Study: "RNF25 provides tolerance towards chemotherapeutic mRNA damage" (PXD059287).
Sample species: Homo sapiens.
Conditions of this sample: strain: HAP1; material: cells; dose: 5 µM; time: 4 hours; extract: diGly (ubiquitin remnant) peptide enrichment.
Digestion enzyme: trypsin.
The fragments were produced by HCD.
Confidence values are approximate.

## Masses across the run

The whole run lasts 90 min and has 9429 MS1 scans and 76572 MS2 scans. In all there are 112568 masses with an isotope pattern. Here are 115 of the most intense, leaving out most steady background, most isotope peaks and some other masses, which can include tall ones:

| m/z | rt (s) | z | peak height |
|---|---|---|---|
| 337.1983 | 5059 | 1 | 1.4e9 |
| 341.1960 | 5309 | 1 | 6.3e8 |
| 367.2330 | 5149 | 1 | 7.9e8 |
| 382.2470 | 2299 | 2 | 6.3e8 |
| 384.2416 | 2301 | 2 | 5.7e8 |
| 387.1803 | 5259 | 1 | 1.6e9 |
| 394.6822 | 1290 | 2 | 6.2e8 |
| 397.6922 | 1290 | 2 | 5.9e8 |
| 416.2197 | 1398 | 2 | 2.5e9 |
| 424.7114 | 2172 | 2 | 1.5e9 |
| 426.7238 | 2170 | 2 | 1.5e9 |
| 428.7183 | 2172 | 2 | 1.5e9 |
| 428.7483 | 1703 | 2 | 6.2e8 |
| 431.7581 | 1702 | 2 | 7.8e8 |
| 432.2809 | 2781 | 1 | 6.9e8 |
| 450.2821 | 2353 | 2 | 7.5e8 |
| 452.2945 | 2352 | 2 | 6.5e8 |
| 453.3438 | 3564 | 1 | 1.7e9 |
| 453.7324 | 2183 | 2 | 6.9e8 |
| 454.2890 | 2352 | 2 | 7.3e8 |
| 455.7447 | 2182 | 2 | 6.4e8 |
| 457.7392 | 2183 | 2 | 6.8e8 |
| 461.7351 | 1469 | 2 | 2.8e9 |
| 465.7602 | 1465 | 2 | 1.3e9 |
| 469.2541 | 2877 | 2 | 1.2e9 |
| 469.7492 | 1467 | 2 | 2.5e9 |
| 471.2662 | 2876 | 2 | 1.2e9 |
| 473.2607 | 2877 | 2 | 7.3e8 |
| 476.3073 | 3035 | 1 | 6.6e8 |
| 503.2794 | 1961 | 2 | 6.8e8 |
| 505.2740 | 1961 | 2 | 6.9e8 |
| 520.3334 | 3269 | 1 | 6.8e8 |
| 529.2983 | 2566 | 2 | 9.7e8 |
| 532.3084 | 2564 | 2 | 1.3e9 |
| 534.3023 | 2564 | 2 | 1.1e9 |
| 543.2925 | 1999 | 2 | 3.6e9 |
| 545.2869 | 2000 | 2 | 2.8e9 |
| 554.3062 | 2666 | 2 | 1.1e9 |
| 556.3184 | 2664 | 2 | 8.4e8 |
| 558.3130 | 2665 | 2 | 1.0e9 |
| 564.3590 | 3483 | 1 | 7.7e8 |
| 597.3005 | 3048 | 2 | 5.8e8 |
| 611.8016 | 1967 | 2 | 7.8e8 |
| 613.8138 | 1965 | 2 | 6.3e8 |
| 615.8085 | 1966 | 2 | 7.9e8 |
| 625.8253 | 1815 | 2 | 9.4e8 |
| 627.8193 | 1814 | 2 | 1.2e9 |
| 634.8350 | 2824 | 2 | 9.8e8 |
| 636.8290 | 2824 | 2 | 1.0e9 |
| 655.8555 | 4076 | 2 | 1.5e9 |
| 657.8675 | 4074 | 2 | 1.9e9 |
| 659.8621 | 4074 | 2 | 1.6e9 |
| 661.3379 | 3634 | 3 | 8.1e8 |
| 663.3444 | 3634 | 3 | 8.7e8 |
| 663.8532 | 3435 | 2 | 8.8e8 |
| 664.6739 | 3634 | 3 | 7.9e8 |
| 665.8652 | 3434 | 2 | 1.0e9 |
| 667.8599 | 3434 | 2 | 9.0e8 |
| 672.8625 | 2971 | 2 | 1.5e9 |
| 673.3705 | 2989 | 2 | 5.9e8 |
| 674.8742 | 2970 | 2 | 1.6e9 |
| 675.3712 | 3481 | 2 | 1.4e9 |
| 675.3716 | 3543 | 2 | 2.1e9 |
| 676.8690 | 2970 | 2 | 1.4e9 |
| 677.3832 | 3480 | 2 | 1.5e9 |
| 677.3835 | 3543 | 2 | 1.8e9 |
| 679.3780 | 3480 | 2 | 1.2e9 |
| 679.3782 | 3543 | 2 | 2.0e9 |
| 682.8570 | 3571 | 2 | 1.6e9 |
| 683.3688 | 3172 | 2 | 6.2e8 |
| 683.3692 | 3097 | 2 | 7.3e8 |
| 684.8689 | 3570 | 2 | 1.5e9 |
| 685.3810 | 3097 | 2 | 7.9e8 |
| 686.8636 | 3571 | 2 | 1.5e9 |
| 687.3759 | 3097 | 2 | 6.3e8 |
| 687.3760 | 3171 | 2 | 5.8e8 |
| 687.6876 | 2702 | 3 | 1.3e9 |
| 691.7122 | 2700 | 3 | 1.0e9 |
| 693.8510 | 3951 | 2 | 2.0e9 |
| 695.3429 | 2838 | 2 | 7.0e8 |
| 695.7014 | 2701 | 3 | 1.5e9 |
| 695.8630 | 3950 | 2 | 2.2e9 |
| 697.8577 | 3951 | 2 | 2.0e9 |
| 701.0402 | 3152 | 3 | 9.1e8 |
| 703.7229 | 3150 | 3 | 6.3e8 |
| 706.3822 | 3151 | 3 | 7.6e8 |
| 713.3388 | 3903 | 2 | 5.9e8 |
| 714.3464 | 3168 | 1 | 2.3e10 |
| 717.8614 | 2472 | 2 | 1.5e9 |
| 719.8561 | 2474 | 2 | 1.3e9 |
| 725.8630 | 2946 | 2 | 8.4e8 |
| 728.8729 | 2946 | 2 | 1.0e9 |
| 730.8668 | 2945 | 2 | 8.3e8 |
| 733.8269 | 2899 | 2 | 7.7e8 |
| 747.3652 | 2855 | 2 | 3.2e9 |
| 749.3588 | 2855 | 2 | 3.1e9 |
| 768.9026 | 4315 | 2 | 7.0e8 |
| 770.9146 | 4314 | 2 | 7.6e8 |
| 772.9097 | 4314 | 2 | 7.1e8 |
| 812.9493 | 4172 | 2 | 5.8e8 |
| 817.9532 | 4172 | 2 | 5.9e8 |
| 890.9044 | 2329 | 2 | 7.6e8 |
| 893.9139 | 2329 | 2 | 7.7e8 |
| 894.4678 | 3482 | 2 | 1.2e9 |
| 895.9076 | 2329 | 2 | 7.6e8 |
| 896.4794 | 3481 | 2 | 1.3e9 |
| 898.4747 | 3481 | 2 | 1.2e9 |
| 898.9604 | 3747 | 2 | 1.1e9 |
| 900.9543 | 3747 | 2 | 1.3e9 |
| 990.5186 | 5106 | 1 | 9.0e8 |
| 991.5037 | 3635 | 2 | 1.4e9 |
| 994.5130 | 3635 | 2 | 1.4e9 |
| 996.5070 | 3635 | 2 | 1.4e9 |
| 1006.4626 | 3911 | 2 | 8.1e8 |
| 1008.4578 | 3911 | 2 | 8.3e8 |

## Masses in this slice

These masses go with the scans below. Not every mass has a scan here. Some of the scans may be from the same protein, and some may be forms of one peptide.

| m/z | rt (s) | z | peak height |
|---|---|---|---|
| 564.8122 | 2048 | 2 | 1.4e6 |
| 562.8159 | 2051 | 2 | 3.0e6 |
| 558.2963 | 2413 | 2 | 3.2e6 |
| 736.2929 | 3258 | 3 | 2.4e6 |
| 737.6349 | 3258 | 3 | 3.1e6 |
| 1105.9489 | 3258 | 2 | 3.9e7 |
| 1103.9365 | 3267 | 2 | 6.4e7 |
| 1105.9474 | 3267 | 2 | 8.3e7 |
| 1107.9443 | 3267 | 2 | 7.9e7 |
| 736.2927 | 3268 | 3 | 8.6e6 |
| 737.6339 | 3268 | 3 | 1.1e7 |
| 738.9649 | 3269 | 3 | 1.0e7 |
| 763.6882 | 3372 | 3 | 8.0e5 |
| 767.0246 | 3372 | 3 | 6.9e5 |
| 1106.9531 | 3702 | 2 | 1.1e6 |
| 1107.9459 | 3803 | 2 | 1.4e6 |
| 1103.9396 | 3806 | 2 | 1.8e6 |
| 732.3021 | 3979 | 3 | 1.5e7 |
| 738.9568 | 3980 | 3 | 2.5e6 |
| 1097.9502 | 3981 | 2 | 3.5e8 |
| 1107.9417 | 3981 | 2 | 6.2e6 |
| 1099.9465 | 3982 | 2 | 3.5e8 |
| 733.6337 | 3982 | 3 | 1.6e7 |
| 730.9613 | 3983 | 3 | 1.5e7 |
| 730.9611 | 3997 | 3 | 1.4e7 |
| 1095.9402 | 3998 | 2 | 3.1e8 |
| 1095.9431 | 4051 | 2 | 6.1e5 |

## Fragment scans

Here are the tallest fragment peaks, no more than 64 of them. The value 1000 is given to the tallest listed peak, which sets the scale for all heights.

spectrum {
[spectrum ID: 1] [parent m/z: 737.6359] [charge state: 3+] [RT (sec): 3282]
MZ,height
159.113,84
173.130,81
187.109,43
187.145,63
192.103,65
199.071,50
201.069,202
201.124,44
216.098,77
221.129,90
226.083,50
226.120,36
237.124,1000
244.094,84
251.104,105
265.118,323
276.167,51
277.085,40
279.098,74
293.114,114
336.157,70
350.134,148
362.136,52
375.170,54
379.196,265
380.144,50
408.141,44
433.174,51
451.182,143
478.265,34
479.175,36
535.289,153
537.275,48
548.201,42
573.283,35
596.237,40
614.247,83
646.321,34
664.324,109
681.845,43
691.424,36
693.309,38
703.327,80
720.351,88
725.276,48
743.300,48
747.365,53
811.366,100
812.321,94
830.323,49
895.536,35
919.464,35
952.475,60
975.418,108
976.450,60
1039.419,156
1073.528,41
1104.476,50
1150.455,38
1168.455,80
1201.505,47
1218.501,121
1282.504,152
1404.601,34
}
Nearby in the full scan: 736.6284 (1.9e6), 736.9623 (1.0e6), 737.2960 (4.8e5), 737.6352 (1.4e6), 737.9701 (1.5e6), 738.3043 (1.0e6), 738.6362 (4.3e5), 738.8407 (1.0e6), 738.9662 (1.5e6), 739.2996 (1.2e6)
Peak labels: 379.196 (y2), 478.265 (y3), 535.289 (y4), 664.324 (y5), 811.366 (y6), 1039.419 (y7), 1168.455 (y8), 1282.504 (y9), 265.118 (b2), 336.157 (b3), 451.182 (b4), 614.247 (b5), 743.300 (b6), 830.323 (b7), 646.321 (y5-18), 747.365 (y6-64), 975.418 (y7-64), 1150.455 (y8-18), 1218.501 (y9-64), 433.174 (b4-18), 596.237 (b5-18), 725.276 (b6-18), 812.321 (b7-18), 237.124 (a2), 159.113 (internal-SV-28), 187.109 (internal-SV), 216.098 (internal-NE-28), 226.083 (internal-NE-18), 244.094 (internal-NE), 251.104 (internal-DY-28), 277.085 (internal-M[+15.9949]E), 279.098 (internal-DY), 293.114 (internal-YE), 350.134 (internal-YAD), 362.136 (internal-YES-18), 380.144 (internal-YES), 408.141 (internal-DYE), 479.175 (internal-ADYE)
Putative peptide: TYADYESVNEC[+125.0477]M[+15.9949]EGVC[+125.0477]K[+4.0251], fairly confident, 90%
Protein: Enhancer of rudimentary homolog (ERH, P84090)

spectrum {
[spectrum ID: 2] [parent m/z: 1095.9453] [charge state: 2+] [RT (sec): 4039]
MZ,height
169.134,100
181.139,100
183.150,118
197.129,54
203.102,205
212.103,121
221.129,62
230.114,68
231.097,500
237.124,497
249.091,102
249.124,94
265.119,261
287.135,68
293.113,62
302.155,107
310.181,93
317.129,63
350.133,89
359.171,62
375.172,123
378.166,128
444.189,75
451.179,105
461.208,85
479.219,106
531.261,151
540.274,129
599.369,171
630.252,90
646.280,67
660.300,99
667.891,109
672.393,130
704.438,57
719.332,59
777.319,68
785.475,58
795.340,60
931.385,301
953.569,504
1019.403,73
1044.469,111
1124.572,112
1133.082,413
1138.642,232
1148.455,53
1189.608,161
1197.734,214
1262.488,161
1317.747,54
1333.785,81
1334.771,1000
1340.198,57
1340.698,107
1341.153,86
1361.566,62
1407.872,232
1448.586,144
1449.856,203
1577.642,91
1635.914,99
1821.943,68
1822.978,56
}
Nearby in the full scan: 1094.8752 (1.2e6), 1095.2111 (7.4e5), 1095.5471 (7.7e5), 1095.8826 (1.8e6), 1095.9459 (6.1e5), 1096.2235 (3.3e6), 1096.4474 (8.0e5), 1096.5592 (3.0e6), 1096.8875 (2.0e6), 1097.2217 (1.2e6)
Relative to scan 1, this peptide measures about 20.01 Da lighter. Shared peaks include scan 1's b2 and b4. Moved by the same mass: that scan's y7 to 1019.403, y8 to 1148.455, y9 to 1262.488.
Peak labels: 375.172 (y2), 531.261 (y4), 660.300 (y5), 1019.403 (y7), 1148.455 (y8), 1262.488 (y9), 1361.566 (y10), 1448.586 (y11), 1577.642 (y12), 265.119 (b2), 451.179 (b4), 237.124 (a2)
Putative peptide: TYADYESVNEC[+125.0477]MEGVC[+125.0477]K, fairly confident, 90%
Protein: Enhancer of rudimentary homolog (ERH, P84090)

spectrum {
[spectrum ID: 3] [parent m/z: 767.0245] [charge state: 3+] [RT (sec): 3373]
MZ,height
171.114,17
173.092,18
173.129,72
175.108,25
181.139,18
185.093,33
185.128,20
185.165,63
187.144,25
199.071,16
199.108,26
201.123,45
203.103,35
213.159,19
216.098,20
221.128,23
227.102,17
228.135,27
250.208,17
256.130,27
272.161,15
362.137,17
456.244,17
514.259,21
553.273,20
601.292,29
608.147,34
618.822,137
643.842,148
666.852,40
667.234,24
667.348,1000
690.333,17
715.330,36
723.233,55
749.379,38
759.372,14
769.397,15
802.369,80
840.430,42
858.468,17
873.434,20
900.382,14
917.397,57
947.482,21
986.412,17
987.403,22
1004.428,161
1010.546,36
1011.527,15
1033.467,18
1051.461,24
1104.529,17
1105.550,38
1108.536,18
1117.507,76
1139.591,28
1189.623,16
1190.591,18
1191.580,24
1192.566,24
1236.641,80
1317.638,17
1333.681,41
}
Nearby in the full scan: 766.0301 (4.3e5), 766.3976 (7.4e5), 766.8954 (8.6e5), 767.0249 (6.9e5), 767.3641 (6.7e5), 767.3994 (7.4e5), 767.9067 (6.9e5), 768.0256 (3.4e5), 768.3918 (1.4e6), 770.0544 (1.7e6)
Peak labels: 185.128 (y1), 272.161 (y2), 514.259 (y4), 601.292 (y5), 715.330 (y6), 802.369 (y7), 917.397 (y8), 1004.428 (y9), 1117.507 (y10), 1317.638 (y12), 203.103 (b2), 690.333 (b7), 900.382 (y8-17), 986.412 (y9-18), 987.403 (y9-17), 185.093 (b2-18), 256.130 (b3-18), 456.244 (b5-18), 1051.461 (b10-18), 175.108 (a2)
Putative peptide: TTATVDTYESLLSDSNSNQSR[+10.0083], confident, 99%
Protein: DENN domain-containing protein 4C (DENND4C, Q5VZ89)

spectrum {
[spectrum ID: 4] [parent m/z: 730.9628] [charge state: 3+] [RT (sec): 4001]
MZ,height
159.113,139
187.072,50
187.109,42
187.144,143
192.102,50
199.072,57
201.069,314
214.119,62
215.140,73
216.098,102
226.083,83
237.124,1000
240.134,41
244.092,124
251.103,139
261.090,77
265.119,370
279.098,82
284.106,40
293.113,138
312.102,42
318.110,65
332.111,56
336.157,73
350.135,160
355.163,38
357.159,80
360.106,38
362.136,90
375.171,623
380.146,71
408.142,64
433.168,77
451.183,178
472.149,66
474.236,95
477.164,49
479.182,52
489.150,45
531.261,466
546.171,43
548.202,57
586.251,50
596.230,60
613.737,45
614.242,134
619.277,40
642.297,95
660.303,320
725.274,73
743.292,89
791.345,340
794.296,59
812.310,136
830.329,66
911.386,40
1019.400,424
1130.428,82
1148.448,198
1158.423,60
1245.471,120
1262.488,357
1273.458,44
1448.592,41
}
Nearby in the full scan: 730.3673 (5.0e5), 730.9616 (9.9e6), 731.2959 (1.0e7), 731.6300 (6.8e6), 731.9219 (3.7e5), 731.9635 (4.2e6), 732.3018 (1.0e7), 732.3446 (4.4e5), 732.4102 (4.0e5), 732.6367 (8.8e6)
The same neutral mass as scan 2, at another charge. Recurring here: that scan's b4, y2, y4, y5, y7, y8, y9 and y11.
Peak labels: 375.171 (y2), 474.236 (y3), 531.261 (y4), 660.303 (y5), 791.345 (y6), 1019.400 (y7), 1148.448 (y8), 1262.488 (y9), 1448.592 (y11), 265.119 (b2), 336.157 (b3), 451.183 (b4), 614.242 (b5), 743.292 (b6), 830.329 (b7), 357.159 (y2-18), 642.297 (y5-18), 1130.428 (y8-18), 1245.471 (y9-17), 433.168 (b4-18), 596.230 (b5-18), 812.310 (b7-18), 911.386 (b8-18), 237.124 (a2), 586.251 (a5), 159.113 (internal-SV-28), 187.072 (internal-AD), 187.109 (internal-SV), 214.119 (internal-VN), 216.098 (internal-NE-28), 226.083 (internal-NE-18), 244.092 (internal-NE), 251.103 (internal-DY-28), 261.090 (internal-ME), 279.098 (internal-DY), 293.113 (internal-YE), 318.110 (internal-MEG), 332.111 (internal-C[+125.0477]M-28), 350.135 (internal-YAD), 360.106 (internal-C[+125.0477]M), 362.136 (internal-YES-18), 380.146 (internal-YES), 408.142 (internal-DYE), 472.149 (internal-NEC[+125.0477]), 479.182 (internal-ADYE), 489.150 (internal-EC[+125.0477]M), 546.171 (internal-C[+125.0477]MEG)
Putative peptide: TYADYESVNEC[+125.0477]MEGVC[+125.0477]K, fairly confident, 90%
Protein: Enhancer of rudimentary homolog (ERH, P84090)

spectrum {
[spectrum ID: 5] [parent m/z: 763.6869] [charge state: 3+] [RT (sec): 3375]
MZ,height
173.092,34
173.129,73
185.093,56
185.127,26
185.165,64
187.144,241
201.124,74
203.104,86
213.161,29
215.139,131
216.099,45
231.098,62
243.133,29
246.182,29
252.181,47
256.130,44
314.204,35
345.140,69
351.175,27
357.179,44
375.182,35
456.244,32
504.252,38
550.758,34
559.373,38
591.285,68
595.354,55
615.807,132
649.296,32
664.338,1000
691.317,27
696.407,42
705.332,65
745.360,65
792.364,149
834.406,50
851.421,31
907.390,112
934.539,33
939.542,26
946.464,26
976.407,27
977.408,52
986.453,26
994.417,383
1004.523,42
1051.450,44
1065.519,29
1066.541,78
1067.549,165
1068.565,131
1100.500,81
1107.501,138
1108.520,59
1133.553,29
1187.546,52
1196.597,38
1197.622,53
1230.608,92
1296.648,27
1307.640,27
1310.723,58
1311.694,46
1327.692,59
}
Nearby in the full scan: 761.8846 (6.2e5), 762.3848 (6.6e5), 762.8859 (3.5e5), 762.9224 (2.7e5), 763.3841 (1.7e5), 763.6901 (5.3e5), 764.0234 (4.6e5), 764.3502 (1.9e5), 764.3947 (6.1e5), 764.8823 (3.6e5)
Relative to scan 3, the neutral mass is about 10.01 Da lighter. Shared peaks include scan 3's b2. Moved by the same mass: that scan's y4 to 504.252, y5 to 591.285, y6 to 705.332, y7 to 792.364, y8 to 907.390.
Peak labels: 504.252 (y4), 591.285 (y5), 705.332 (y6), 792.364 (y7), 907.390 (y8), 994.417 (y9), 1107.501 (y10), 1307.640 (y12), 203.104 (b2), 375.182 (b4), 976.407 (y9-18), 977.408 (y9-17), 185.093 (b2-18), 256.130 (b3-18), 357.179 (b4-18), 456.244 (b5-18), 1051.450 (b10-18)
Putative peptide: TTATVDTYESLLSDSNSNQSR, confident, 99%
Protein: DENN domain-containing protein 4C (DENND4C, Q5VZ89)

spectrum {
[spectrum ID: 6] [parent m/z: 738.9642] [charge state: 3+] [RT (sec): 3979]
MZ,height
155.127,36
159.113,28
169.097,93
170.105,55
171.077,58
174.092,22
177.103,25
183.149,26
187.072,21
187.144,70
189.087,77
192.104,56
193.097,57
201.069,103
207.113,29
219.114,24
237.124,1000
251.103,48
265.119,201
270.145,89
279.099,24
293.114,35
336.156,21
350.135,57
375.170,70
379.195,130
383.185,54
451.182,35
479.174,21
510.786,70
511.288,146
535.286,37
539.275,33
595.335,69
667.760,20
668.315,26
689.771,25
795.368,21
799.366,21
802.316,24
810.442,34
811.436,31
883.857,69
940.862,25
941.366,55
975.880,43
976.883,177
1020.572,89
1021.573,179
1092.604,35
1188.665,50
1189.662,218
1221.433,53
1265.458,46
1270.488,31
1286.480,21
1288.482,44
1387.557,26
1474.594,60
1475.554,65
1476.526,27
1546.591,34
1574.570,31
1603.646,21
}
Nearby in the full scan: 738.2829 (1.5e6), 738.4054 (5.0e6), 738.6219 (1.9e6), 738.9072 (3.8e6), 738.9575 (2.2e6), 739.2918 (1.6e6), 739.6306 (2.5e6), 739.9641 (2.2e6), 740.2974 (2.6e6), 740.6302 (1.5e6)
Compared with scan 1, this peptide measures about 3.98 Da heavier. Shared peaks include scan 1's b2, b3 and b4. Moved by the same mass: that scan's y2 to 383.185, y4 to 539.275, y5 to 668.315, y9 to 1286.480.
Peak labels: 155.127 (y1), 383.185 (y2), 539.275 (y4), 270.145 (y4^2), 668.315 (y5), 1286.480 (y9), 975.880 (y15^2), 265.119 (b2), 336.156 (b3), 451.182 (b4), 237.124 (a2), 350.135 (internal-YAD), 479.174 (internal-ADYE)
Putative peptide: TYADYESVNEC[+125.0477]M[+15.9949]EGVC[+125.0477]K[+8.0142], leaning, 80%; or another sequence or form, doubtful, 20%
Protein: Enhancer of rudimentary homolog (ERH, P84090), if the peptide is right

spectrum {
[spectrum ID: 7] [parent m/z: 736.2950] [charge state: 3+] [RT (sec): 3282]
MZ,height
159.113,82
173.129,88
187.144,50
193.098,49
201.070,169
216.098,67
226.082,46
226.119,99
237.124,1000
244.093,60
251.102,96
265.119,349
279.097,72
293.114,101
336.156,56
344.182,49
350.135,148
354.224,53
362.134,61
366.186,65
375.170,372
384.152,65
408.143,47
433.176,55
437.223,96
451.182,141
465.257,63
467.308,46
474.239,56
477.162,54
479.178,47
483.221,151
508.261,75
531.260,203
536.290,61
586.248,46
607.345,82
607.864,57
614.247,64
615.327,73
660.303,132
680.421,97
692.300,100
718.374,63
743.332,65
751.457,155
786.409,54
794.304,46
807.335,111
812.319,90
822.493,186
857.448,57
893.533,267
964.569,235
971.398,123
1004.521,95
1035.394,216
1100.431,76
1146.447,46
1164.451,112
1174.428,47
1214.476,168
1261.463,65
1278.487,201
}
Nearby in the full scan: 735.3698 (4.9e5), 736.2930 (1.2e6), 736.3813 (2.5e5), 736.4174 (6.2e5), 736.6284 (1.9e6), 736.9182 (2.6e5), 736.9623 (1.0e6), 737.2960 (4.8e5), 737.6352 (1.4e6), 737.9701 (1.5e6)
Compared with scan 1, this peptide measures about 4.02 Da lighter. Shared peaks include scan 1's b2, b3, b4 and b5. Shifted by that mass: scan 1's y2 to 375.170, y3 to 474.239, y4 to 531.260, y5 to 660.303, y6 to 807.335.
Peak labels: 375.170 (y2), 474.239 (y3), 531.260 (y4), 660.303 (y5), 807.335 (y6), 1035.394 (y7), 1278.487 (y9), 265.119 (b2), 336.156 (b3), 451.182 (b4), 614.247 (b5), 971.398 (y7-64), 1214.476 (y9-64), 1261.463 (y9-17), 433.176 (b4-18), 237.124 (a2), 586.248 (a5), 216.098 (internal-NE-28), 226.082 (internal-NE-18), 244.093 (internal-NE), 251.102 (internal-DY-28), 279.097 (internal-DY), 293.114 (internal-YE), 350.135 (internal-YAD), 408.143 (internal-DYE), 479.178 (internal-ADYE)
Putative peptide: TYADYESVNEC[+125.0477]M[+15.9949]EGVC[+125.0477]K, fairly confident, 90%
Protein: Enhancer of rudimentary homolog (ERH, P84090)

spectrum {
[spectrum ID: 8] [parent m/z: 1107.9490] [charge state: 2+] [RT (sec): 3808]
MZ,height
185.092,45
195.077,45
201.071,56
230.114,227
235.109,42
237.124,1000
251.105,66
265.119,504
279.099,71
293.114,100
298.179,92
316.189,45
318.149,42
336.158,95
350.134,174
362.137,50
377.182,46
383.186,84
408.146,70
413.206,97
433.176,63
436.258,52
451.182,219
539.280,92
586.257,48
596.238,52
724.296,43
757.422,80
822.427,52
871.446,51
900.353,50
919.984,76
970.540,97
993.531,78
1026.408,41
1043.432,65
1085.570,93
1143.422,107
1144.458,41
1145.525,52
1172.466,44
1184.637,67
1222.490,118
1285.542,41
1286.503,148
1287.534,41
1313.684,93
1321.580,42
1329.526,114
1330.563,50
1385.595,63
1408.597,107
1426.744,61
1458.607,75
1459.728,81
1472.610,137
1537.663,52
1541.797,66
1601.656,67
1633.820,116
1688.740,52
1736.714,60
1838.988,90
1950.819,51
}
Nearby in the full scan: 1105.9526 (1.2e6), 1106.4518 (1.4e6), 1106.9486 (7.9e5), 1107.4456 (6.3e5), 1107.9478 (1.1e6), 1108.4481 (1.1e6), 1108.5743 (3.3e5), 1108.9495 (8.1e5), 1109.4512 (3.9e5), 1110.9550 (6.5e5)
Relative to scan 7, this peptide measures about 8.02 Da heavier. Shared peaks include scan 7's b2, b3 and b4. Moved by the same mass: that scan's y2 to 383.186, y4 to 539.280, y9 to 1286.503.
Peak labels: 383.186 (y2), 539.280 (y4), 1286.503 (y9), 1385.595 (y10), 1472.610 (y11), 1601.656 (y12), 265.119 (b2), 336.158 (b3), 451.182 (b4), 1043.432 (b9), 1172.466 (b10), 1321.580 (y10-64), 1408.597 (y11-64), 318.149 (b3-18), 433.176 (b4-18), 596.238 (b5-18), 1026.408 (b9-17), 237.124 (a2), 235.109 (internal-YA), 251.105 (internal-DY-28), 279.099 (internal-DY), 293.114 (internal-YE), 350.134 (internal-YAD), 408.146 (internal-DYE)
Putative peptide: TYADYESVNEC[+125.0477]M[+15.9949]EGVC[+125.0477]K[+8.0142], fairly confident, 90%
Protein: Enhancer of rudimentary homolog (ERH, P84090)

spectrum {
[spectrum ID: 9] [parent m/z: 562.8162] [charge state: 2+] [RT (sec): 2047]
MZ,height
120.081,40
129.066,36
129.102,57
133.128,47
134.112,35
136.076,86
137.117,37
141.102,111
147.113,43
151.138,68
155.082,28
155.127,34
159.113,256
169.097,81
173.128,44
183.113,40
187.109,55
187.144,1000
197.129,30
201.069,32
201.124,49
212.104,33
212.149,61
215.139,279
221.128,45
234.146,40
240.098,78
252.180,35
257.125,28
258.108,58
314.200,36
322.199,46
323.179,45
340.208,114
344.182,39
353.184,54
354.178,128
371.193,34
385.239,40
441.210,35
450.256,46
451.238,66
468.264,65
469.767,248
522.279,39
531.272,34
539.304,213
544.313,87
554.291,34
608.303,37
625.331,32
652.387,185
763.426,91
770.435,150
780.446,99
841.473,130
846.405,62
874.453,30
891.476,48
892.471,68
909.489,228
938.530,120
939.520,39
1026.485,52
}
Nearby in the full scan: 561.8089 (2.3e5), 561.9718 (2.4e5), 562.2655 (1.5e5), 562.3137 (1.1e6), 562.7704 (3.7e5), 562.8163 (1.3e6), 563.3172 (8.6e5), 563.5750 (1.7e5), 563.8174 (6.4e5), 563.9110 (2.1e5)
Peak labels: 151.138 (y1), 314.200 (y2), 385.239 (y3), 770.435 (y7), 841.473 (y8), 938.530 (y9), 469.767 (y9^2), 187.109 (b2), 133.128 (y1-18), 134.112 (y1-17), 169.097 (b2-18), 159.113 (a2), 441.210 (internal-PASNA), 554.291 (internal-PASNAI), 136.076 (Imm-Y)
Putative peptide: SVPASNAIAYK[+4.0251], confident, 99%
Protein: DENN domain-containing protein 4C (DENND4C, Q5VZ89)

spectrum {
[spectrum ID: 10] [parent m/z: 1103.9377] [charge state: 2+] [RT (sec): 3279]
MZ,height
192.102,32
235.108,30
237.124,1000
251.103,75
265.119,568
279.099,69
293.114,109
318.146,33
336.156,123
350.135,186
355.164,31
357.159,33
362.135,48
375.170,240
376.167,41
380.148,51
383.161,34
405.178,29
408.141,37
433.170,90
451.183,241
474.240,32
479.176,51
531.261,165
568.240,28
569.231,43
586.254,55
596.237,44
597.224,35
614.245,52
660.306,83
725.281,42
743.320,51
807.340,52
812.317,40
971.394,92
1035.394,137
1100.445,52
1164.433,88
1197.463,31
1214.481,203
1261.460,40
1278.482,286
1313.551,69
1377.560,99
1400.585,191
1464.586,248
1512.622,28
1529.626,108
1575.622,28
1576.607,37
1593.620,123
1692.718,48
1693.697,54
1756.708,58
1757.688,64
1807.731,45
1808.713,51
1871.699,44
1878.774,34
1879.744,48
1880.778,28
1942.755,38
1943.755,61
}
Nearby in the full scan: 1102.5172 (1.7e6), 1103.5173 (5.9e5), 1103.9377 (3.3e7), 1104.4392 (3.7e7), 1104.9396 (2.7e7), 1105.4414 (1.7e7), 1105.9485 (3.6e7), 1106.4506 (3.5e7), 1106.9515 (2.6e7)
The same neutral mass as scan 7, in a different charge state and at about the same time. Shared peaks include scan 7's b5, y2, y3, y4, y5, y6, y7 and y9.
Peak labels: 375.170 (y2), 474.240 (y3), 531.261 (y4), 660.306 (y5), 807.340 (y6), 1035.394 (y7), 1164.433 (y8), 1278.482 (y9), 1377.560 (y10), 1464.586 (y11), 1593.620 (y12), 1871.699 (y14), 1942.755 (y15), 265.119 (b2), 336.156 (b3), 451.183 (b4), 614.245 (b5), 357.159 (y2-18), 971.394 (y7-64), 1100.445 (y8-64), 1214.481 (y9-64), 1261.460 (y9-17), 1313.551 (y10-64), 1400.585 (y11-64), 1529.626 (y12-64), 1575.622 (y12-18), 1576.607 (y12-17), 318.146 (b3-18), 433.170 (b4-18), 596.237 (b5-18), 725.281 (b6-18), 812.317 (b7-18), 237.124 (a2), 586.254 (a5), 235.108 (internal-YA), 251.103 (internal-DY-28), 279.099 (internal-DY), 293.114 (internal-YE), 350.135 (internal-YAD), 362.135 (internal-YES-18), 380.148 (internal-YES), 408.141 (internal-DYE), 479.176 (internal-ADYE), 1943.755 (y15 M+1)
Putative peptide: TYADYESVNEC[+125.0477]M[+15.9949]EGVC[+125.0477]K, fairly confident, 90%
Protein: Enhancer of rudimentary homolog (ERH, P84090)

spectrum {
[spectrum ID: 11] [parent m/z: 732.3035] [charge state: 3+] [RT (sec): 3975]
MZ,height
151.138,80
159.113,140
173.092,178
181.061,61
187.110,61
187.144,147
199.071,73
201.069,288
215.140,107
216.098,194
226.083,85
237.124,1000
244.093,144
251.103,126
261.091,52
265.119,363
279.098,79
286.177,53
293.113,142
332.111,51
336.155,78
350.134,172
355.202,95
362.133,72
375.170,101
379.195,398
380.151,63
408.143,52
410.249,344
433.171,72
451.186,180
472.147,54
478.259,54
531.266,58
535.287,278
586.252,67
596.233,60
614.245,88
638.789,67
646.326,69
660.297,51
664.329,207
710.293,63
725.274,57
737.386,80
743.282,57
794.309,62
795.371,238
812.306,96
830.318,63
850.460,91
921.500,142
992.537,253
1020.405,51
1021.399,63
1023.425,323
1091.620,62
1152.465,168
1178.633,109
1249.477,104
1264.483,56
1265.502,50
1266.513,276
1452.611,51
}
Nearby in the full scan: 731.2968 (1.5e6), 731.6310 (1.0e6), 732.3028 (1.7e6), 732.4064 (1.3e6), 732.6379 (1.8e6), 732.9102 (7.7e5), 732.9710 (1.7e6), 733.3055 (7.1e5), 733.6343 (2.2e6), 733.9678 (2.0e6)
Against scan 2, the neutral mass is about 4.01 Da heavier. Recurring here: scan 2's b2 and b4. Moved by the same mass: that scan's y4 to 535.287, y5 to 664.329, y7 to 1023.425, y8 to 1152.465, y9 to 1266.513.
Peak labels: 151.138 (y1), 379.195 (y2), 478.259 (y3), 535.287 (y4), 664.329 (y5), 795.371 (y6), 1023.425 (y7), 1152.465 (y8), 1266.513 (y9), 1452.611 (y11), 265.119 (b2), 336.155 (b3), 451.186 (b4), 614.245 (b5), 743.282 (b6), 830.318 (b7), 646.326 (y5-18), 1249.477 (y9-17), 433.171 (b4-18), 596.233 (b5-18), 725.274 (b6-18), 812.306 (b7-18), 237.124 (a2), 586.252 (a5), 216.098 (internal-NE-28), 226.083 (internal-NE-18), 244.093 (internal-NE), 251.103 (internal-DY-28), 261.091 (internal-ME), 279.098 (internal-DY), 293.113 (internal-YE), 350.134 (internal-YAD), 408.143 (internal-DYE), 472.147 (internal-NEC[+125.0477])
Putative peptide: TYADYESVNEC[+125.0477]MEGVC[+125.0477]K[+4.0251], fairly confident, 90%
Protein: Enhancer of rudimentary homolog (ERH, P84090)

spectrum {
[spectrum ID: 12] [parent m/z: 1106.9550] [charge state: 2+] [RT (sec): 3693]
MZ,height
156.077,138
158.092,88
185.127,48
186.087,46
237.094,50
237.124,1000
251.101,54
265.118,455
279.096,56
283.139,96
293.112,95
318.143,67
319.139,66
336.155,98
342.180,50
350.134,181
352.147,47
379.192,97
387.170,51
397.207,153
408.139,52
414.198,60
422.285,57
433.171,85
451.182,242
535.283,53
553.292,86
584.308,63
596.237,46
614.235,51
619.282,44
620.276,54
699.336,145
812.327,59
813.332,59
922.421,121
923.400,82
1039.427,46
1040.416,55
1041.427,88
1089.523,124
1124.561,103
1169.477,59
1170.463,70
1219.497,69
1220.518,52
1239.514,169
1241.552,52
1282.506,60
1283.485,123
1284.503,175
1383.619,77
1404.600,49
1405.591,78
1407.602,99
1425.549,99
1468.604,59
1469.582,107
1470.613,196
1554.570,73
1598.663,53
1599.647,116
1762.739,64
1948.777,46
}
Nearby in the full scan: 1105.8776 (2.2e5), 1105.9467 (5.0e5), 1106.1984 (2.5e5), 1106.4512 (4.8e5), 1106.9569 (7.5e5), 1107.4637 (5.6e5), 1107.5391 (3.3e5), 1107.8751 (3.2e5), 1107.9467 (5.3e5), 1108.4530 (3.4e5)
Compared with scan 7, the neutral mass is about 6.03 Da heavier. Shared peaks include that scan's b2, b3, b4 and b5. Moved by the same mass: scan 7's y7 to 1041.427, y9 to 1284.503.
Peak labels: 1041.427 (y7), 1170.463 (y8), 1284.503 (y9), 1470.613 (y11), 1599.647 (y12), 1762.739 (y13), 1948.777 (y15), 265.118 (b2), 336.155 (b3), 451.182 (b4), 614.235 (b5), 318.143 (b3-18), 433.171 (b4-18), 596.237 (b5-18), 237.124 (a2), 251.101 (internal-DY-28), 279.096 (internal-DY), 293.112 (internal-YE), 350.134 (internal-YAD), 408.139 (internal-DYE)
Putative peptide: TYADYESVNEC[+125.0477]M[+15.9949]EGVC[+125.0477]K[+6.0201], leaning, 80%; or another sequence or form, doubtful, 20%
Protein: Enhancer of rudimentary homolog (ERH, P84090), if the peptide is right

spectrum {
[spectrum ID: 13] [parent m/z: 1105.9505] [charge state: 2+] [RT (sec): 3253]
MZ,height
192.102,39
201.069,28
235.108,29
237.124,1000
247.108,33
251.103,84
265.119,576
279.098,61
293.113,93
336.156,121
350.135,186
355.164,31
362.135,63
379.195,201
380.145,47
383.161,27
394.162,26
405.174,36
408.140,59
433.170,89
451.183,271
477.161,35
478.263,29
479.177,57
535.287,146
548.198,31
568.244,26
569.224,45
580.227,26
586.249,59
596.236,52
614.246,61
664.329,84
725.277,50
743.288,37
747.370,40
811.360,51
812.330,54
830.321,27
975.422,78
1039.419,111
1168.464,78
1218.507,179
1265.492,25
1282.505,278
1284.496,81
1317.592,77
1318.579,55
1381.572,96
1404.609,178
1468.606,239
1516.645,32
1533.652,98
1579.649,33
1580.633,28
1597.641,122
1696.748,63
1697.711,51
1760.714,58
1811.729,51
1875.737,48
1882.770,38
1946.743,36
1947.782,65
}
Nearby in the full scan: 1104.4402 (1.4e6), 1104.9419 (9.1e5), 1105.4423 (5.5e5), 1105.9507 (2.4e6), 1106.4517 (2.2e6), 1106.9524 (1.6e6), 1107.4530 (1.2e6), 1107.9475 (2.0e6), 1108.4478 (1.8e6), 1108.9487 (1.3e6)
Same neutral mass as scan 1, at another charge and at about the same time. Shared peaks include scan 1's y2, y3, y4, y5, y6, y7, y8 and y9.
Peak labels: 379.195 (y2), 478.263 (y3), 535.287 (y4), 664.329 (y5), 811.360 (y6), 1039.419 (y7), 1168.464 (y8), 1282.505 (y9), 1381.572 (y10), 1468.606 (y11), 1597.641 (y12), 1760.714 (y13), 1875.737 (y14), 265.119 (b2), 336.156 (b3), 451.183 (b4), 614.246 (b5), 743.288 (b6), 830.321 (b7), 975.422 (y7-64), 1218.507 (y9-64), 1404.609 (y11-64), 1533.652 (y12-64), 1579.649 (y12-18), 1580.633 (y12-17), 1811.729 (y14-64), 1882.770 (y15-64), 247.108 (b2-18), 433.170 (b4-18), 596.236 (b5-18), 725.277 (b6-18), 237.124 (a2), 586.249 (a5), 235.108 (internal-YA), 251.103 (internal-DY-28), 279.098 (internal-DY), 293.113 (internal-YE), 350.135 (internal-YAD), 362.135 (internal-YES-18), 380.145 (internal-YES), 408.140 (internal-DYE), 479.177 (internal-ADYE)
Putative peptide: TYADYESVNEC[+125.0477]M[+15.9949]EGVC[+125.0477]K[+4.0251], fairly confident, 90%
Protein: Enhancer of rudimentary homolog (ERH, P84090)

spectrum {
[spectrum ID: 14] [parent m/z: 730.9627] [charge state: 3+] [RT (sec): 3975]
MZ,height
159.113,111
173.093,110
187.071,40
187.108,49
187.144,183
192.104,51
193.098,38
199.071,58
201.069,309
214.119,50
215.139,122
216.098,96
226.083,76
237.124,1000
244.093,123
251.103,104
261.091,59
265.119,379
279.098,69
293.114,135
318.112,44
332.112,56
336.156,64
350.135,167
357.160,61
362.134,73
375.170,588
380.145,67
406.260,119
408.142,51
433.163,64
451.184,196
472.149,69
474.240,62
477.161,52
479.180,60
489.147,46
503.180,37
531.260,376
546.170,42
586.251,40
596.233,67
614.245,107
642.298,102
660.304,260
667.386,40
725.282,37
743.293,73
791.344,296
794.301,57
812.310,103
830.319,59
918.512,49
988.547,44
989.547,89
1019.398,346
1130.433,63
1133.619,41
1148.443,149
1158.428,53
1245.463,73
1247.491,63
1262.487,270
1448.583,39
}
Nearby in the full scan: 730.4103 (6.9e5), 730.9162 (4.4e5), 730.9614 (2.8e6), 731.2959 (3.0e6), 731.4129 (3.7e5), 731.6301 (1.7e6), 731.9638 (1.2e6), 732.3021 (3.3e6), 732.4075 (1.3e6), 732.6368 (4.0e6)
The same precursor as scan 4 and at about the same time. Shared peaks include that scan's y3, y4, y5, y6, y7, y8, y9 and y11.
Peak labels: 375.170 (y2), 474.240 (y3), 531.260 (y4), 660.304 (y5), 791.344 (y6), 1019.398 (y7), 1148.443 (y8), 1262.487 (y9), 1448.583 (y11), 265.119 (b2), 336.156 (b3), 451.184 (b4), 614.245 (b5), 743.293 (b6), 830.319 (b7), 357.160 (y2-18), 642.298 (y5-18), 1130.433 (y8-18), 1245.463 (y9-17), 596.233 (b5-18), 812.310 (b7-18), 237.124 (a2), 586.251 (a5), 725.282 (precursor-17^3), 159.113 (internal-SV-28), 187.071 (internal-AD), 187.108 (internal-SV), 214.119 (internal-VN), 216.098 (internal-NE-28), 226.083 (internal-NE-18), 244.093 (internal-NE), 251.103 (internal-DY-28), 261.091 (internal-ME), 279.098 (internal-DY), 293.114 (internal-YE), 318.112 (internal-MEG), 350.135 (internal-YAD), 362.134 (internal-YES-18), 380.145 (internal-YES), 408.142 (internal-DYE), 472.149 (internal-NEC[+125.0477]), 479.180 (internal-ADYE), 489.147 (internal-EC[+125.0477]M), 546.170 (internal-C[+125.0477]MEG)
Putative peptide: TYADYESVNEC[+125.0477]MEGVC[+125.0477]K, fairly confident, 90%
Protein: Enhancer of rudimentary homolog (ERH, P84090)

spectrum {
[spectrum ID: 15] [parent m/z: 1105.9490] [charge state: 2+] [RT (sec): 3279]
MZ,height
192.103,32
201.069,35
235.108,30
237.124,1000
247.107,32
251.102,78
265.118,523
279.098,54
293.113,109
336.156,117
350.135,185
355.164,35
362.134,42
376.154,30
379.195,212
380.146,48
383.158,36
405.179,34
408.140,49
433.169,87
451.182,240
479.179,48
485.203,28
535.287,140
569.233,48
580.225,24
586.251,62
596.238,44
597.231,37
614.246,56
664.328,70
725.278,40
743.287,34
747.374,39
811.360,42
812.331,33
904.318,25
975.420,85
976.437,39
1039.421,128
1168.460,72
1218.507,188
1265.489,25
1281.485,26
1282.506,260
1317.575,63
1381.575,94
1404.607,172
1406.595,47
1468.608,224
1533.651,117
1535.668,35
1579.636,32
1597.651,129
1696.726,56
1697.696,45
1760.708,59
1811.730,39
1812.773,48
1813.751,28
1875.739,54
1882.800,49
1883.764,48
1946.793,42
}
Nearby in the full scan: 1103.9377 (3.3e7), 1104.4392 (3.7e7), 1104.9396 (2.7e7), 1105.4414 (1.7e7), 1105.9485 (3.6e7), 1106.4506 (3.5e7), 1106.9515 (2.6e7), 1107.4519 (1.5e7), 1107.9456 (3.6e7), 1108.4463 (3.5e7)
Same neutral mass as scan 1, in a different charge state and at about the same time. Shared peaks include that scan's b6, y2, y4, y5, y6, y7, y8 and y9.
Peak labels: 379.195 (y2), 535.287 (y4), 664.328 (y5), 811.360 (y6), 1039.421 (y7), 1168.460 (y8), 1282.506 (y9), 1381.575 (y10), 1468.608 (y11), 1597.651 (y12), 1760.708 (y13), 1875.739 (y14), 1946.793 (y15), 265.118 (b2), 336.156 (b3), 451.182 (b4), 614.246 (b5), 743.287 (b6), 975.420 (y7-64), 1218.507 (y9-64), 1265.489 (y9-17), 1317.575 (y10-64), 1404.607 (y11-64), 1533.651 (y12-64), 1579.636 (y12-18), 1696.726 (y13-64), 1811.730 (y14-64), 247.107 (b2-18), 433.169 (b4-18), 596.238 (b5-18), 725.278 (b6-18), 237.124 (a2), 586.251 (a5), 235.108 (internal-YA), 251.102 (internal-DY-28), 279.098 (internal-DY), 293.113 (internal-YE), 350.135 (internal-YAD), 362.134 (internal-YES-18), 380.146 (internal-YES), 408.140 (internal-DYE), 479.179 (internal-ADYE)
Putative peptide: TYADYESVNEC[+125.0477]M[+15.9949]EGVC[+125.0477]K[+4.0251], fairly confident, 90%
Protein: Enhancer of rudimentary homolog (ERH, P84090)

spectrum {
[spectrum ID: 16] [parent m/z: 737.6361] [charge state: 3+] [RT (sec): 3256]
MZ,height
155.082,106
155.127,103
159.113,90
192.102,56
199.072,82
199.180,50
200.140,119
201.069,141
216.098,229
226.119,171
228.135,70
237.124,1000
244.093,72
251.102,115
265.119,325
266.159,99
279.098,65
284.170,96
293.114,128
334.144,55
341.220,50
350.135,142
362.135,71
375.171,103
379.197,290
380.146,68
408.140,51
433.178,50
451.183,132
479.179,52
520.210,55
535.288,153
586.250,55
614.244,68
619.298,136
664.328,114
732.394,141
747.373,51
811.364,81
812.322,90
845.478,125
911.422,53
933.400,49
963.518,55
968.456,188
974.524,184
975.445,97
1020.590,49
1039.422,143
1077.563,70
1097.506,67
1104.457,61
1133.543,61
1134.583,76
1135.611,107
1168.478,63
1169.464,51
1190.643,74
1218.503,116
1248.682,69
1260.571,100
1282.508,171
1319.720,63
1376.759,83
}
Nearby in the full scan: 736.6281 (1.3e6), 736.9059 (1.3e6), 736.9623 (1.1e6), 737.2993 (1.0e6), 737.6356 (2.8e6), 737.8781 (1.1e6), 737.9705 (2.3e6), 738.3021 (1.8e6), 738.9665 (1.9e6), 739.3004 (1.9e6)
Same neutral mass as scan 13, in a different charge state and at about the same time. Shared peaks include that scan's b4, b5, y2, y4, y5, y6, y7 and y9.
Peak labels: 379.197 (y2), 535.288 (y4), 664.328 (y5), 811.364 (y6), 1039.422 (y7), 520.210 (y7^2), 1282.508 (y9), 265.119 (b2), 451.183 (b4), 614.244 (b5), 1218.503 (y9-64), 237.124 (a2), 586.250 (a5), 350.135 (internal-YAD), 362.135 (internal-YES-18), 380.146 (internal-YES), 408.140 (internal-DYE), 433.178 (internal-M[+15.9949]EGV), 479.179 (internal-ADYE)
Putative peptide: TYADYESVNEC[+125.0477]M[+15.9949]EGVC[+125.0477]K[+4.0251], fairly confident, 90%
Protein: Enhancer of rudimentary homolog (ERH, P84090)

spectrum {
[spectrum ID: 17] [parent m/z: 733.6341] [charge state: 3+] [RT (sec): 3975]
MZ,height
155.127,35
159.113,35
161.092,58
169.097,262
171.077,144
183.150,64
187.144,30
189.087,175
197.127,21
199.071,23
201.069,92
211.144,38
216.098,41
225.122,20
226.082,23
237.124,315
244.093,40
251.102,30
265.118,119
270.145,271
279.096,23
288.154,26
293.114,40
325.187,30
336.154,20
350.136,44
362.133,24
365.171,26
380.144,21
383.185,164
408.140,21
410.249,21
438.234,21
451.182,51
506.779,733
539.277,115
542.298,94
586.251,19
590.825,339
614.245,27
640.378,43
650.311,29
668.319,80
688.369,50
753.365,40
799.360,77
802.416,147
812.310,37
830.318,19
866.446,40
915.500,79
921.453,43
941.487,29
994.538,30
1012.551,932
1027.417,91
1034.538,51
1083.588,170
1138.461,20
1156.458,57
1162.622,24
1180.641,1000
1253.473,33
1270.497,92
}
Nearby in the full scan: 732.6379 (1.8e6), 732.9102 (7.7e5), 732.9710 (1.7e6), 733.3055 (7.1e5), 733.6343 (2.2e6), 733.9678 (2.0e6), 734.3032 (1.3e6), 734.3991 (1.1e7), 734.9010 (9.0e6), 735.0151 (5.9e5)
Compared with scan 2, this peptide measures about 8.00 Da heavier. Shared peaks include that scan's b2 and b4. Moved by the same mass: scan 2's y2 to 383.185, y4 to 539.277, y5 to 668.319, y7 to 1027.417, y8 to 1156.458.
Peak labels: 155.127 (y1), 383.185 (y2), 539.277 (y4), 270.145 (y4^2), 668.319 (y5), 799.360 (y6), 1027.417 (y7), 1156.458 (y8), 1270.497 (y9), 265.118 (b2), 336.154 (b3), 451.182 (b4), 614.245 (b5), 830.318 (b7), 365.171 (y2-18), 650.311 (y5-18), 1138.461 (y8-18), 1253.473 (y9-17), 812.310 (b7-18), 237.124 (a2), 586.251 (a5), 350.136 (internal-YAD), 362.133 (internal-YES-18), 380.144 (internal-YES), 408.140 (internal-DYE)
Putative peptide: TYADYESVNEC[+125.0477]MEGVC[+125.0477]K[+8.0142], fairly confident, 90%
Protein: Enhancer of rudimentary homolog (ERH, P84090)

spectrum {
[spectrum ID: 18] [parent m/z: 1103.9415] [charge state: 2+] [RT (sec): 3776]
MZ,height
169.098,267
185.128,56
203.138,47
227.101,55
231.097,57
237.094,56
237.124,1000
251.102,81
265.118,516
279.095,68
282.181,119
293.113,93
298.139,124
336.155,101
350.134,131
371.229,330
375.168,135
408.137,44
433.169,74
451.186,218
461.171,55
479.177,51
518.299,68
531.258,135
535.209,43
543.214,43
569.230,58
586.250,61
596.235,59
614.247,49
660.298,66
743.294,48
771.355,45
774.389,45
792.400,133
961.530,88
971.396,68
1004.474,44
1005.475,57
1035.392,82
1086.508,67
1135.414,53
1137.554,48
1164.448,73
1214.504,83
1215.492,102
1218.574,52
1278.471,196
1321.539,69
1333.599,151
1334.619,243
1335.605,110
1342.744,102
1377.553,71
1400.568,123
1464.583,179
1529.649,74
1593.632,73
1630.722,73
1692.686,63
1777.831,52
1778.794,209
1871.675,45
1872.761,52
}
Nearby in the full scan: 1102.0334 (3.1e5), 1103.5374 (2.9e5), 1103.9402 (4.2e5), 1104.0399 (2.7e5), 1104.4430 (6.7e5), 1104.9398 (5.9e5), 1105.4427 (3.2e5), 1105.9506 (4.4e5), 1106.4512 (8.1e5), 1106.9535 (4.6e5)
Same neutral mass as scan 7, at another charge, but 8 min later. Shared peaks include that scan's b3, b4, b5, y2, y4, y5, y7 and y9.
Peak labels: 375.168 (y2), 531.258 (y4), 660.298 (y5), 1035.392 (y7), 1164.448 (y8), 1278.471 (y9), 1377.553 (y10), 1464.583 (y11), 1593.632 (y12), 265.118 (b2), 336.155 (b3), 451.186 (b4), 614.247 (b5), 743.294 (b6), 971.396 (y7-64), 1692.686 (y13-64), 433.169 (b4-18), 596.235 (b5-18), 237.124 (a2), 586.250 (a5), 251.102 (internal-DY-28), 279.095 (internal-DY), 293.113 (internal-YE), 350.134 (internal-YAD), 479.177 (internal-ADYE)
Putative peptide: TYADYESVNEC[+125.0477]M[+15.9949]EGVC[+125.0477]K, fairly confident, 90%
Protein: Enhancer of rudimentary homolog (ERH, P84090)

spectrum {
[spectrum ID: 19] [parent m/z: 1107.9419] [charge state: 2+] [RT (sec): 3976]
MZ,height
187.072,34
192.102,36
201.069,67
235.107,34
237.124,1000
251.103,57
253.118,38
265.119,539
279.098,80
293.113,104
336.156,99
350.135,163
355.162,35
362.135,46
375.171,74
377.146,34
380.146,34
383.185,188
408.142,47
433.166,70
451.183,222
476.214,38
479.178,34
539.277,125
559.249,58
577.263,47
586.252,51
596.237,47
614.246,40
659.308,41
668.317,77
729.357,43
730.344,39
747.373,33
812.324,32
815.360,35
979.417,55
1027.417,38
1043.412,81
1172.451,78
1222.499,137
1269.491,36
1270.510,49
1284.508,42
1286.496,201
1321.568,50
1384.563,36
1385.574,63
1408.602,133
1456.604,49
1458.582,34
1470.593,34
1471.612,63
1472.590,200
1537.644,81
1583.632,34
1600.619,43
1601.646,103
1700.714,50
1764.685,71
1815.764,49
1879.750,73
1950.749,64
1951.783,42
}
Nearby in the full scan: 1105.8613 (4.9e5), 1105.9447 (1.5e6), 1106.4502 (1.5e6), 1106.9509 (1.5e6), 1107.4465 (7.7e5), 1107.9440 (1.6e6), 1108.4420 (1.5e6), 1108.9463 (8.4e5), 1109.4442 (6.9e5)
Same precursor as scan 8, but 3 min later. The peaks in common include scan 8's b9, b10, y2, y4, y9, y10, y11 and y12.
Peak labels: 383.185 (y2), 539.277 (y4), 668.317 (y5), 815.360 (y6), 1286.496 (y9), 1385.574 (y10), 1472.590 (y11), 1601.646 (y12), 1764.685 (y13), 1879.750 (y14), 1950.749 (y15), 265.119 (b2), 336.156 (b3), 451.183 (b4), 614.246 (b5), 1043.412 (b9), 1172.451 (b10), 979.417 (y7-64), 1222.499 (y9-64), 1269.491 (y9-17), 1321.568 (y10-64), 1408.602 (y11-64), 1537.644 (y12-64), 1583.632 (y12-18), 1700.714 (y13-64), 433.166 (b4-18), 596.237 (b5-18), 812.324 (b7-18), 237.124 (a2), 586.252 (a5), 187.072 (internal-AD), 235.107 (internal-YA), 251.103 (internal-DY-28), 279.098 (internal-DY), 293.113 (internal-YE), 350.135 (internal-YAD), 362.135 (internal-YES-18), 380.146 (internal-YES), 408.142 (internal-DYE), 479.178 (internal-ADYE)
Putative peptide: TYADYESVNEC[+125.0477]M[+15.9949]EGVC[+125.0477]K[+8.0142], fairly confident, 90%
Protein: Enhancer of rudimentary homolog (ERH, P84090)

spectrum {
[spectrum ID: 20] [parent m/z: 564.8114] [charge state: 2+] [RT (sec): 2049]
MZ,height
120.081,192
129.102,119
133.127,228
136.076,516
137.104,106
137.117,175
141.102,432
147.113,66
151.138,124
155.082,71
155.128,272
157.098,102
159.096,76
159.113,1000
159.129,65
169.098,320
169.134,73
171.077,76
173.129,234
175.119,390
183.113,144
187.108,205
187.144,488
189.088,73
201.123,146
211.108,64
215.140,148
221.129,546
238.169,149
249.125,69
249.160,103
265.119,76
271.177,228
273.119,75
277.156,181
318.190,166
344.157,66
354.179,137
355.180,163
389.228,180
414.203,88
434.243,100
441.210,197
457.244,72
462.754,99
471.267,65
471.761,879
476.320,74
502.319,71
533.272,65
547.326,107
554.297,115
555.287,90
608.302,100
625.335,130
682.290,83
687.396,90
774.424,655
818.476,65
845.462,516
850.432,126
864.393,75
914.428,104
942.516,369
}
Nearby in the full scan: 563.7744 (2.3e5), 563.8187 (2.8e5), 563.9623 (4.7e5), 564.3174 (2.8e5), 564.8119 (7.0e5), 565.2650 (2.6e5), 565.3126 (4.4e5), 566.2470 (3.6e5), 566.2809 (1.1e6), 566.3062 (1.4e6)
Relative to scan 9, the neutral mass is about 3.99 Da heavier. Shared peaks include that scan's b2. Moved by the same mass: that scan's y1 to 155.128, y2 to 318.190, y3 to 389.228, y7 to 774.424, y8 to 845.462.
Peak labels: 155.128 (y1), 318.190 (y2), 389.228 (y3), 687.396 (y6), 774.424 (y7), 845.462 (y8), 942.516 (y9), 471.761 (y9^2), 187.108 (b2), 137.117 (y1-18), 462.754 (y9-18^2), 169.098 (b2-18), 159.113 (a2), 273.119 (internal-ASN), 344.157 (internal-ASNA), 441.210 (internal-PASNA), 554.297 (internal-PASNAI), 136.076 (Imm-Y)
Putative peptide: SVPASNAIAYK[+8.0142], confident, 99%
Protein: DENN domain-containing protein 4C (DENND4C, Q5VZ89)

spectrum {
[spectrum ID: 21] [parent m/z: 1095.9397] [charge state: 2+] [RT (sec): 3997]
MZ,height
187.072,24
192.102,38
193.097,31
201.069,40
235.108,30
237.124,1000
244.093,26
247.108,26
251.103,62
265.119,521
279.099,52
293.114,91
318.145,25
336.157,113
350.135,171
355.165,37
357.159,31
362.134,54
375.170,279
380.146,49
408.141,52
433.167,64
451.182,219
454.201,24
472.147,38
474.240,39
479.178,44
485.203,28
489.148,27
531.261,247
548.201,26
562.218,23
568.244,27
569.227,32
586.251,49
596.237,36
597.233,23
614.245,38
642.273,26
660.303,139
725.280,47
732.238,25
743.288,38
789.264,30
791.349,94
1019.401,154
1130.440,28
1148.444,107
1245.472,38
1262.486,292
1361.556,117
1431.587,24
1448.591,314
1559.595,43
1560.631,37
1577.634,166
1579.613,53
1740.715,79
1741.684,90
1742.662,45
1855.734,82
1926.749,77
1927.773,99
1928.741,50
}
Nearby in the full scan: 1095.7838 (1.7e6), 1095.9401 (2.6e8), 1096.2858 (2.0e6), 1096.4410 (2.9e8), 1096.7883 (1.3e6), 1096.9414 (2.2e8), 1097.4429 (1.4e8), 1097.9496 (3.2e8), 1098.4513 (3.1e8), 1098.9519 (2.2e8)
The same neutral mass as scan 14, at another charge and at about the same time. Recurring here: scan 14's y3, y4, y5, y6, y7, y8, y9 and y11.
Peak labels: 375.170 (y2), 474.240 (y3), 531.261 (y4), 660.303 (y5), 791.349 (y6), 1019.401 (y7), 1148.444 (y8), 1262.486 (y9), 1361.556 (y10), 1448.591 (y11), 1577.634 (y12), 1855.734 (y14), 1926.749 (y15), 265.119 (b2), 336.157 (b3), 451.182 (b4), 614.245 (b5), 743.288 (b6), 357.159 (y2-18), 1130.440 (y8-18), 1245.472 (y9-17), 247.108 (b2-18), 318.145 (b3-18), 596.237 (b5-18), 725.280 (b6-18), 237.124 (a2), 586.251 (a5), 187.072 (internal-AD), 235.108 (internal-YA), 244.093 (internal-NE), 251.103 (internal-DY-28), 279.099 (internal-DY), 293.114 (internal-YE), 350.135 (internal-YAD), 362.134 (internal-YES-18), 380.146 (internal-YES), 408.141 (internal-DYE), 479.178 (internal-ADYE), 489.148 (internal-EC[+125.0477]M)
Putative peptide: TYADYESVNEC[+125.0477]MEGVC[+125.0477]K, fairly confident, 90%
Protein: Enhancer of rudimentary homolog (ERH, P84090)

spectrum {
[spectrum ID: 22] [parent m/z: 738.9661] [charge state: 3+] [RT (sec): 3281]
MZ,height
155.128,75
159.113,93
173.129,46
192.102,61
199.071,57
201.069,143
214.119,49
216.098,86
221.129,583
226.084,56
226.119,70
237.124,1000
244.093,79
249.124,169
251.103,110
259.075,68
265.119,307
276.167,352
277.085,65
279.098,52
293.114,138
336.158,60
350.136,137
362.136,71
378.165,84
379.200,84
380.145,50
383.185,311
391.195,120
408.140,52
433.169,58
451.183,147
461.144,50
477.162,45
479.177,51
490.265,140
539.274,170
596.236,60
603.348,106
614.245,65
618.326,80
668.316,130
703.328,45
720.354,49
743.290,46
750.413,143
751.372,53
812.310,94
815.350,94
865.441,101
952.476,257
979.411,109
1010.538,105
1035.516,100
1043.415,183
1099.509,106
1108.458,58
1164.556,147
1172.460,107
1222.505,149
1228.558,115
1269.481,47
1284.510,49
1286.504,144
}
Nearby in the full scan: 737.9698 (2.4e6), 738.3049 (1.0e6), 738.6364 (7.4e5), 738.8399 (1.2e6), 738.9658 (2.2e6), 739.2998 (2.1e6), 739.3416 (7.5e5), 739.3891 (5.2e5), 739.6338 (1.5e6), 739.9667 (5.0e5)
The same neutral mass as scan 8, at another charge, but 9 min earlier. The peaks in common include that scan's b2, b3, b4, b9, b10, y2, y4 and y9.
Peak labels: 155.128 (y1), 383.185 (y2), 539.274 (y4), 668.316 (y5), 815.350 (y6), 1286.504 (y9), 265.119 (b2), 336.158 (b3), 451.183 (b4), 614.245 (b5), 743.290 (b6), 1043.415 (b9), 1172.460 (b10), 979.411 (y7-64), 1108.458 (y8-64), 1222.505 (y9-64), 1269.481 (y9-17), 433.169 (b4-18), 596.236 (b5-18), 812.310 (b7-18), 237.124 (a2), 350.136 (internal-YAD), 362.136 (internal-YES-18), 380.145 (internal-YES), 408.140 (internal-DYE), 479.177 (internal-ADYE)
Putative peptide: TYADYESVNEC[+125.0477]M[+15.9949]EGVC[+125.0477]K[+8.0142], fairly confident, 90%
Protein: Enhancer of rudimentary homolog (ERH, P84090)

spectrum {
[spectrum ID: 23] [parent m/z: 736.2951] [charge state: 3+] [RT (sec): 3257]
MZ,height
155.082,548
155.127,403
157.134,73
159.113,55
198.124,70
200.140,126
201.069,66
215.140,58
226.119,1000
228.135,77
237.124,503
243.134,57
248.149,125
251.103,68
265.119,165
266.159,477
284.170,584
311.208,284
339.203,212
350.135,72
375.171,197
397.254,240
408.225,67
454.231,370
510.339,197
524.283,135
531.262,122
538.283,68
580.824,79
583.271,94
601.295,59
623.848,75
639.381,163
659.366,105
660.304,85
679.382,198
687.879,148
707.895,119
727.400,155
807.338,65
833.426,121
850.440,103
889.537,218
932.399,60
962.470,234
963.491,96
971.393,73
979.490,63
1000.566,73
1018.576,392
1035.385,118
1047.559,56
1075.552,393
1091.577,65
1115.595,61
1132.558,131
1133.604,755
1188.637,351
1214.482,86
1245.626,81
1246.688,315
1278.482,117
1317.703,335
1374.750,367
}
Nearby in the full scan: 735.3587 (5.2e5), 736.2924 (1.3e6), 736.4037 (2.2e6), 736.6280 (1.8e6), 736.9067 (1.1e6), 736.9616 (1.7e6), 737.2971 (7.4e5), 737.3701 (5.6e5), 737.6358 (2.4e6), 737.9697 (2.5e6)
The same precursor as scan 7 and at about the same time. Recurring here: that scan's b2, y2, y4, y5, y6 and y9.
Peak labels: 375.171 (y2), 531.262 (y4), 660.304 (y5), 807.338 (y6), 1278.482 (y9), 265.119 (b2), 971.393 (y7-64), 1214.482 (y9-64), 237.124 (a2)
Putative peptide: TYADYESVNEC[+125.0477]M[+15.9949]EGVC[+125.0477]K, fairly confident, 90%
Protein: Enhancer of rudimentary homolog (ERH, P84090)

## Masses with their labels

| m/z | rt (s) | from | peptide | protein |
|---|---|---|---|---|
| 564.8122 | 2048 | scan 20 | SVPASNAIAYK[+8.0142] | DENND4C |
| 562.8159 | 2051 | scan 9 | SVPASNAIAYK[+4.0251] | DENND4C |
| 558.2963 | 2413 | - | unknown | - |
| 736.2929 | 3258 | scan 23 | TYADYESVNEC[+125.0477]M[+15.9949]EGVC[+125.0477]K | ERH |
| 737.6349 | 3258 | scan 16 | TYADYESVNEC[+125.0477]M[+15.9949]EGVC[+125.0477]K[+4.0251] | ERH |
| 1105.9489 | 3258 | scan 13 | TYADYESVNEC[+125.0477]M[+15.9949]EGVC[+125.0477]K[+4.0251] | ERH |
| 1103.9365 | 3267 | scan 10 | TYADYESVNEC[+125.0477]M[+15.9949]EGVC[+125.0477]K | ERH |
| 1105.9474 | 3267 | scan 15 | TYADYESVNEC[+125.0477]M[+15.9949]EGVC[+125.0477]K[+4.0251] | ERH |
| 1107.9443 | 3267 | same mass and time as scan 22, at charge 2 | TYADYESVNEC[+125.0477]M[+15.9949]EGVC[+125.0477]K[+8.0142] | ERH |
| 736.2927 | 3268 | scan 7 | TYADYESVNEC[+125.0477]M[+15.9949]EGVC[+125.0477]K | ERH |
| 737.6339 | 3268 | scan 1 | TYADYESVNEC[+125.0477]M[+15.9949]EGVC[+125.0477]K[+4.0251] | ERH |
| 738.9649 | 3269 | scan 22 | TYADYESVNEC[+125.0477]M[+15.9949]EGVC[+125.0477]K[+8.0142] | ERH |
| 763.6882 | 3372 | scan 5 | TTATVDTYESLLSDSNSNQSR | DENND4C |
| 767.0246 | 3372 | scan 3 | TTATVDTYESLLSDSNSNQSR[+10.0083] | DENND4C |
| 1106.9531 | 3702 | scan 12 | TYADYESVNEC[+125.0477]M[+15.9949]EGVC[+125.0477]K[+6.0201] (uncertain) | ERH, if the peptide is right |
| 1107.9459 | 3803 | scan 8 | TYADYESVNEC[+125.0477]M[+15.9949]EGVC[+125.0477]K[+8.0142] | ERH |
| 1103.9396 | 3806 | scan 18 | TYADYESVNEC[+125.0477]M[+15.9949]EGVC[+125.0477]K | ERH |
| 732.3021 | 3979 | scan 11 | TYADYESVNEC[+125.0477]MEGVC[+125.0477]K[+4.0251] | ERH |
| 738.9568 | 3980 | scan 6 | TYADYESVNEC[+125.0477]M[+15.9949]EGVC[+125.0477]K[+8.0142] (uncertain) | ERH, if the peptide is right |
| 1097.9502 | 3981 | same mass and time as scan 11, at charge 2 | TYADYESVNEC[+125.0477]MEGVC[+125.0477]K[+4.0251] | ERH |
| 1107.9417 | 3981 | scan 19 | TYADYESVNEC[+125.0477]M[+15.9949]EGVC[+125.0477]K[+8.0142] | ERH |
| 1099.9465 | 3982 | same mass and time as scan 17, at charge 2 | TYADYESVNEC[+125.0477]MEGVC[+125.0477]K[+8.0142] | ERH |
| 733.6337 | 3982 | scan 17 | TYADYESVNEC[+125.0477]MEGVC[+125.0477]K[+8.0142] | ERH |
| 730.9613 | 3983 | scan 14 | TYADYESVNEC[+125.0477]MEGVC[+125.0477]K | ERH |
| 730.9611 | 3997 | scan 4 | TYADYESVNEC[+125.0477]MEGVC[+125.0477]K | ERH |
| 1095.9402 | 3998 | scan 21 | TYADYESVNEC[+125.0477]MEGVC[+125.0477]K | ERH |
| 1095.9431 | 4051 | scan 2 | TYADYESVNEC[+125.0477]MEGVC[+125.0477]K | ERH |

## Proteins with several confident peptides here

- Scans 3, 5, 9 and 20: 2 peptides of DENN domain-containing protein 4C (DENND4C, Q5VZ89). These scans cover residues 198-208 and 1149-1169 of its 1909 residues.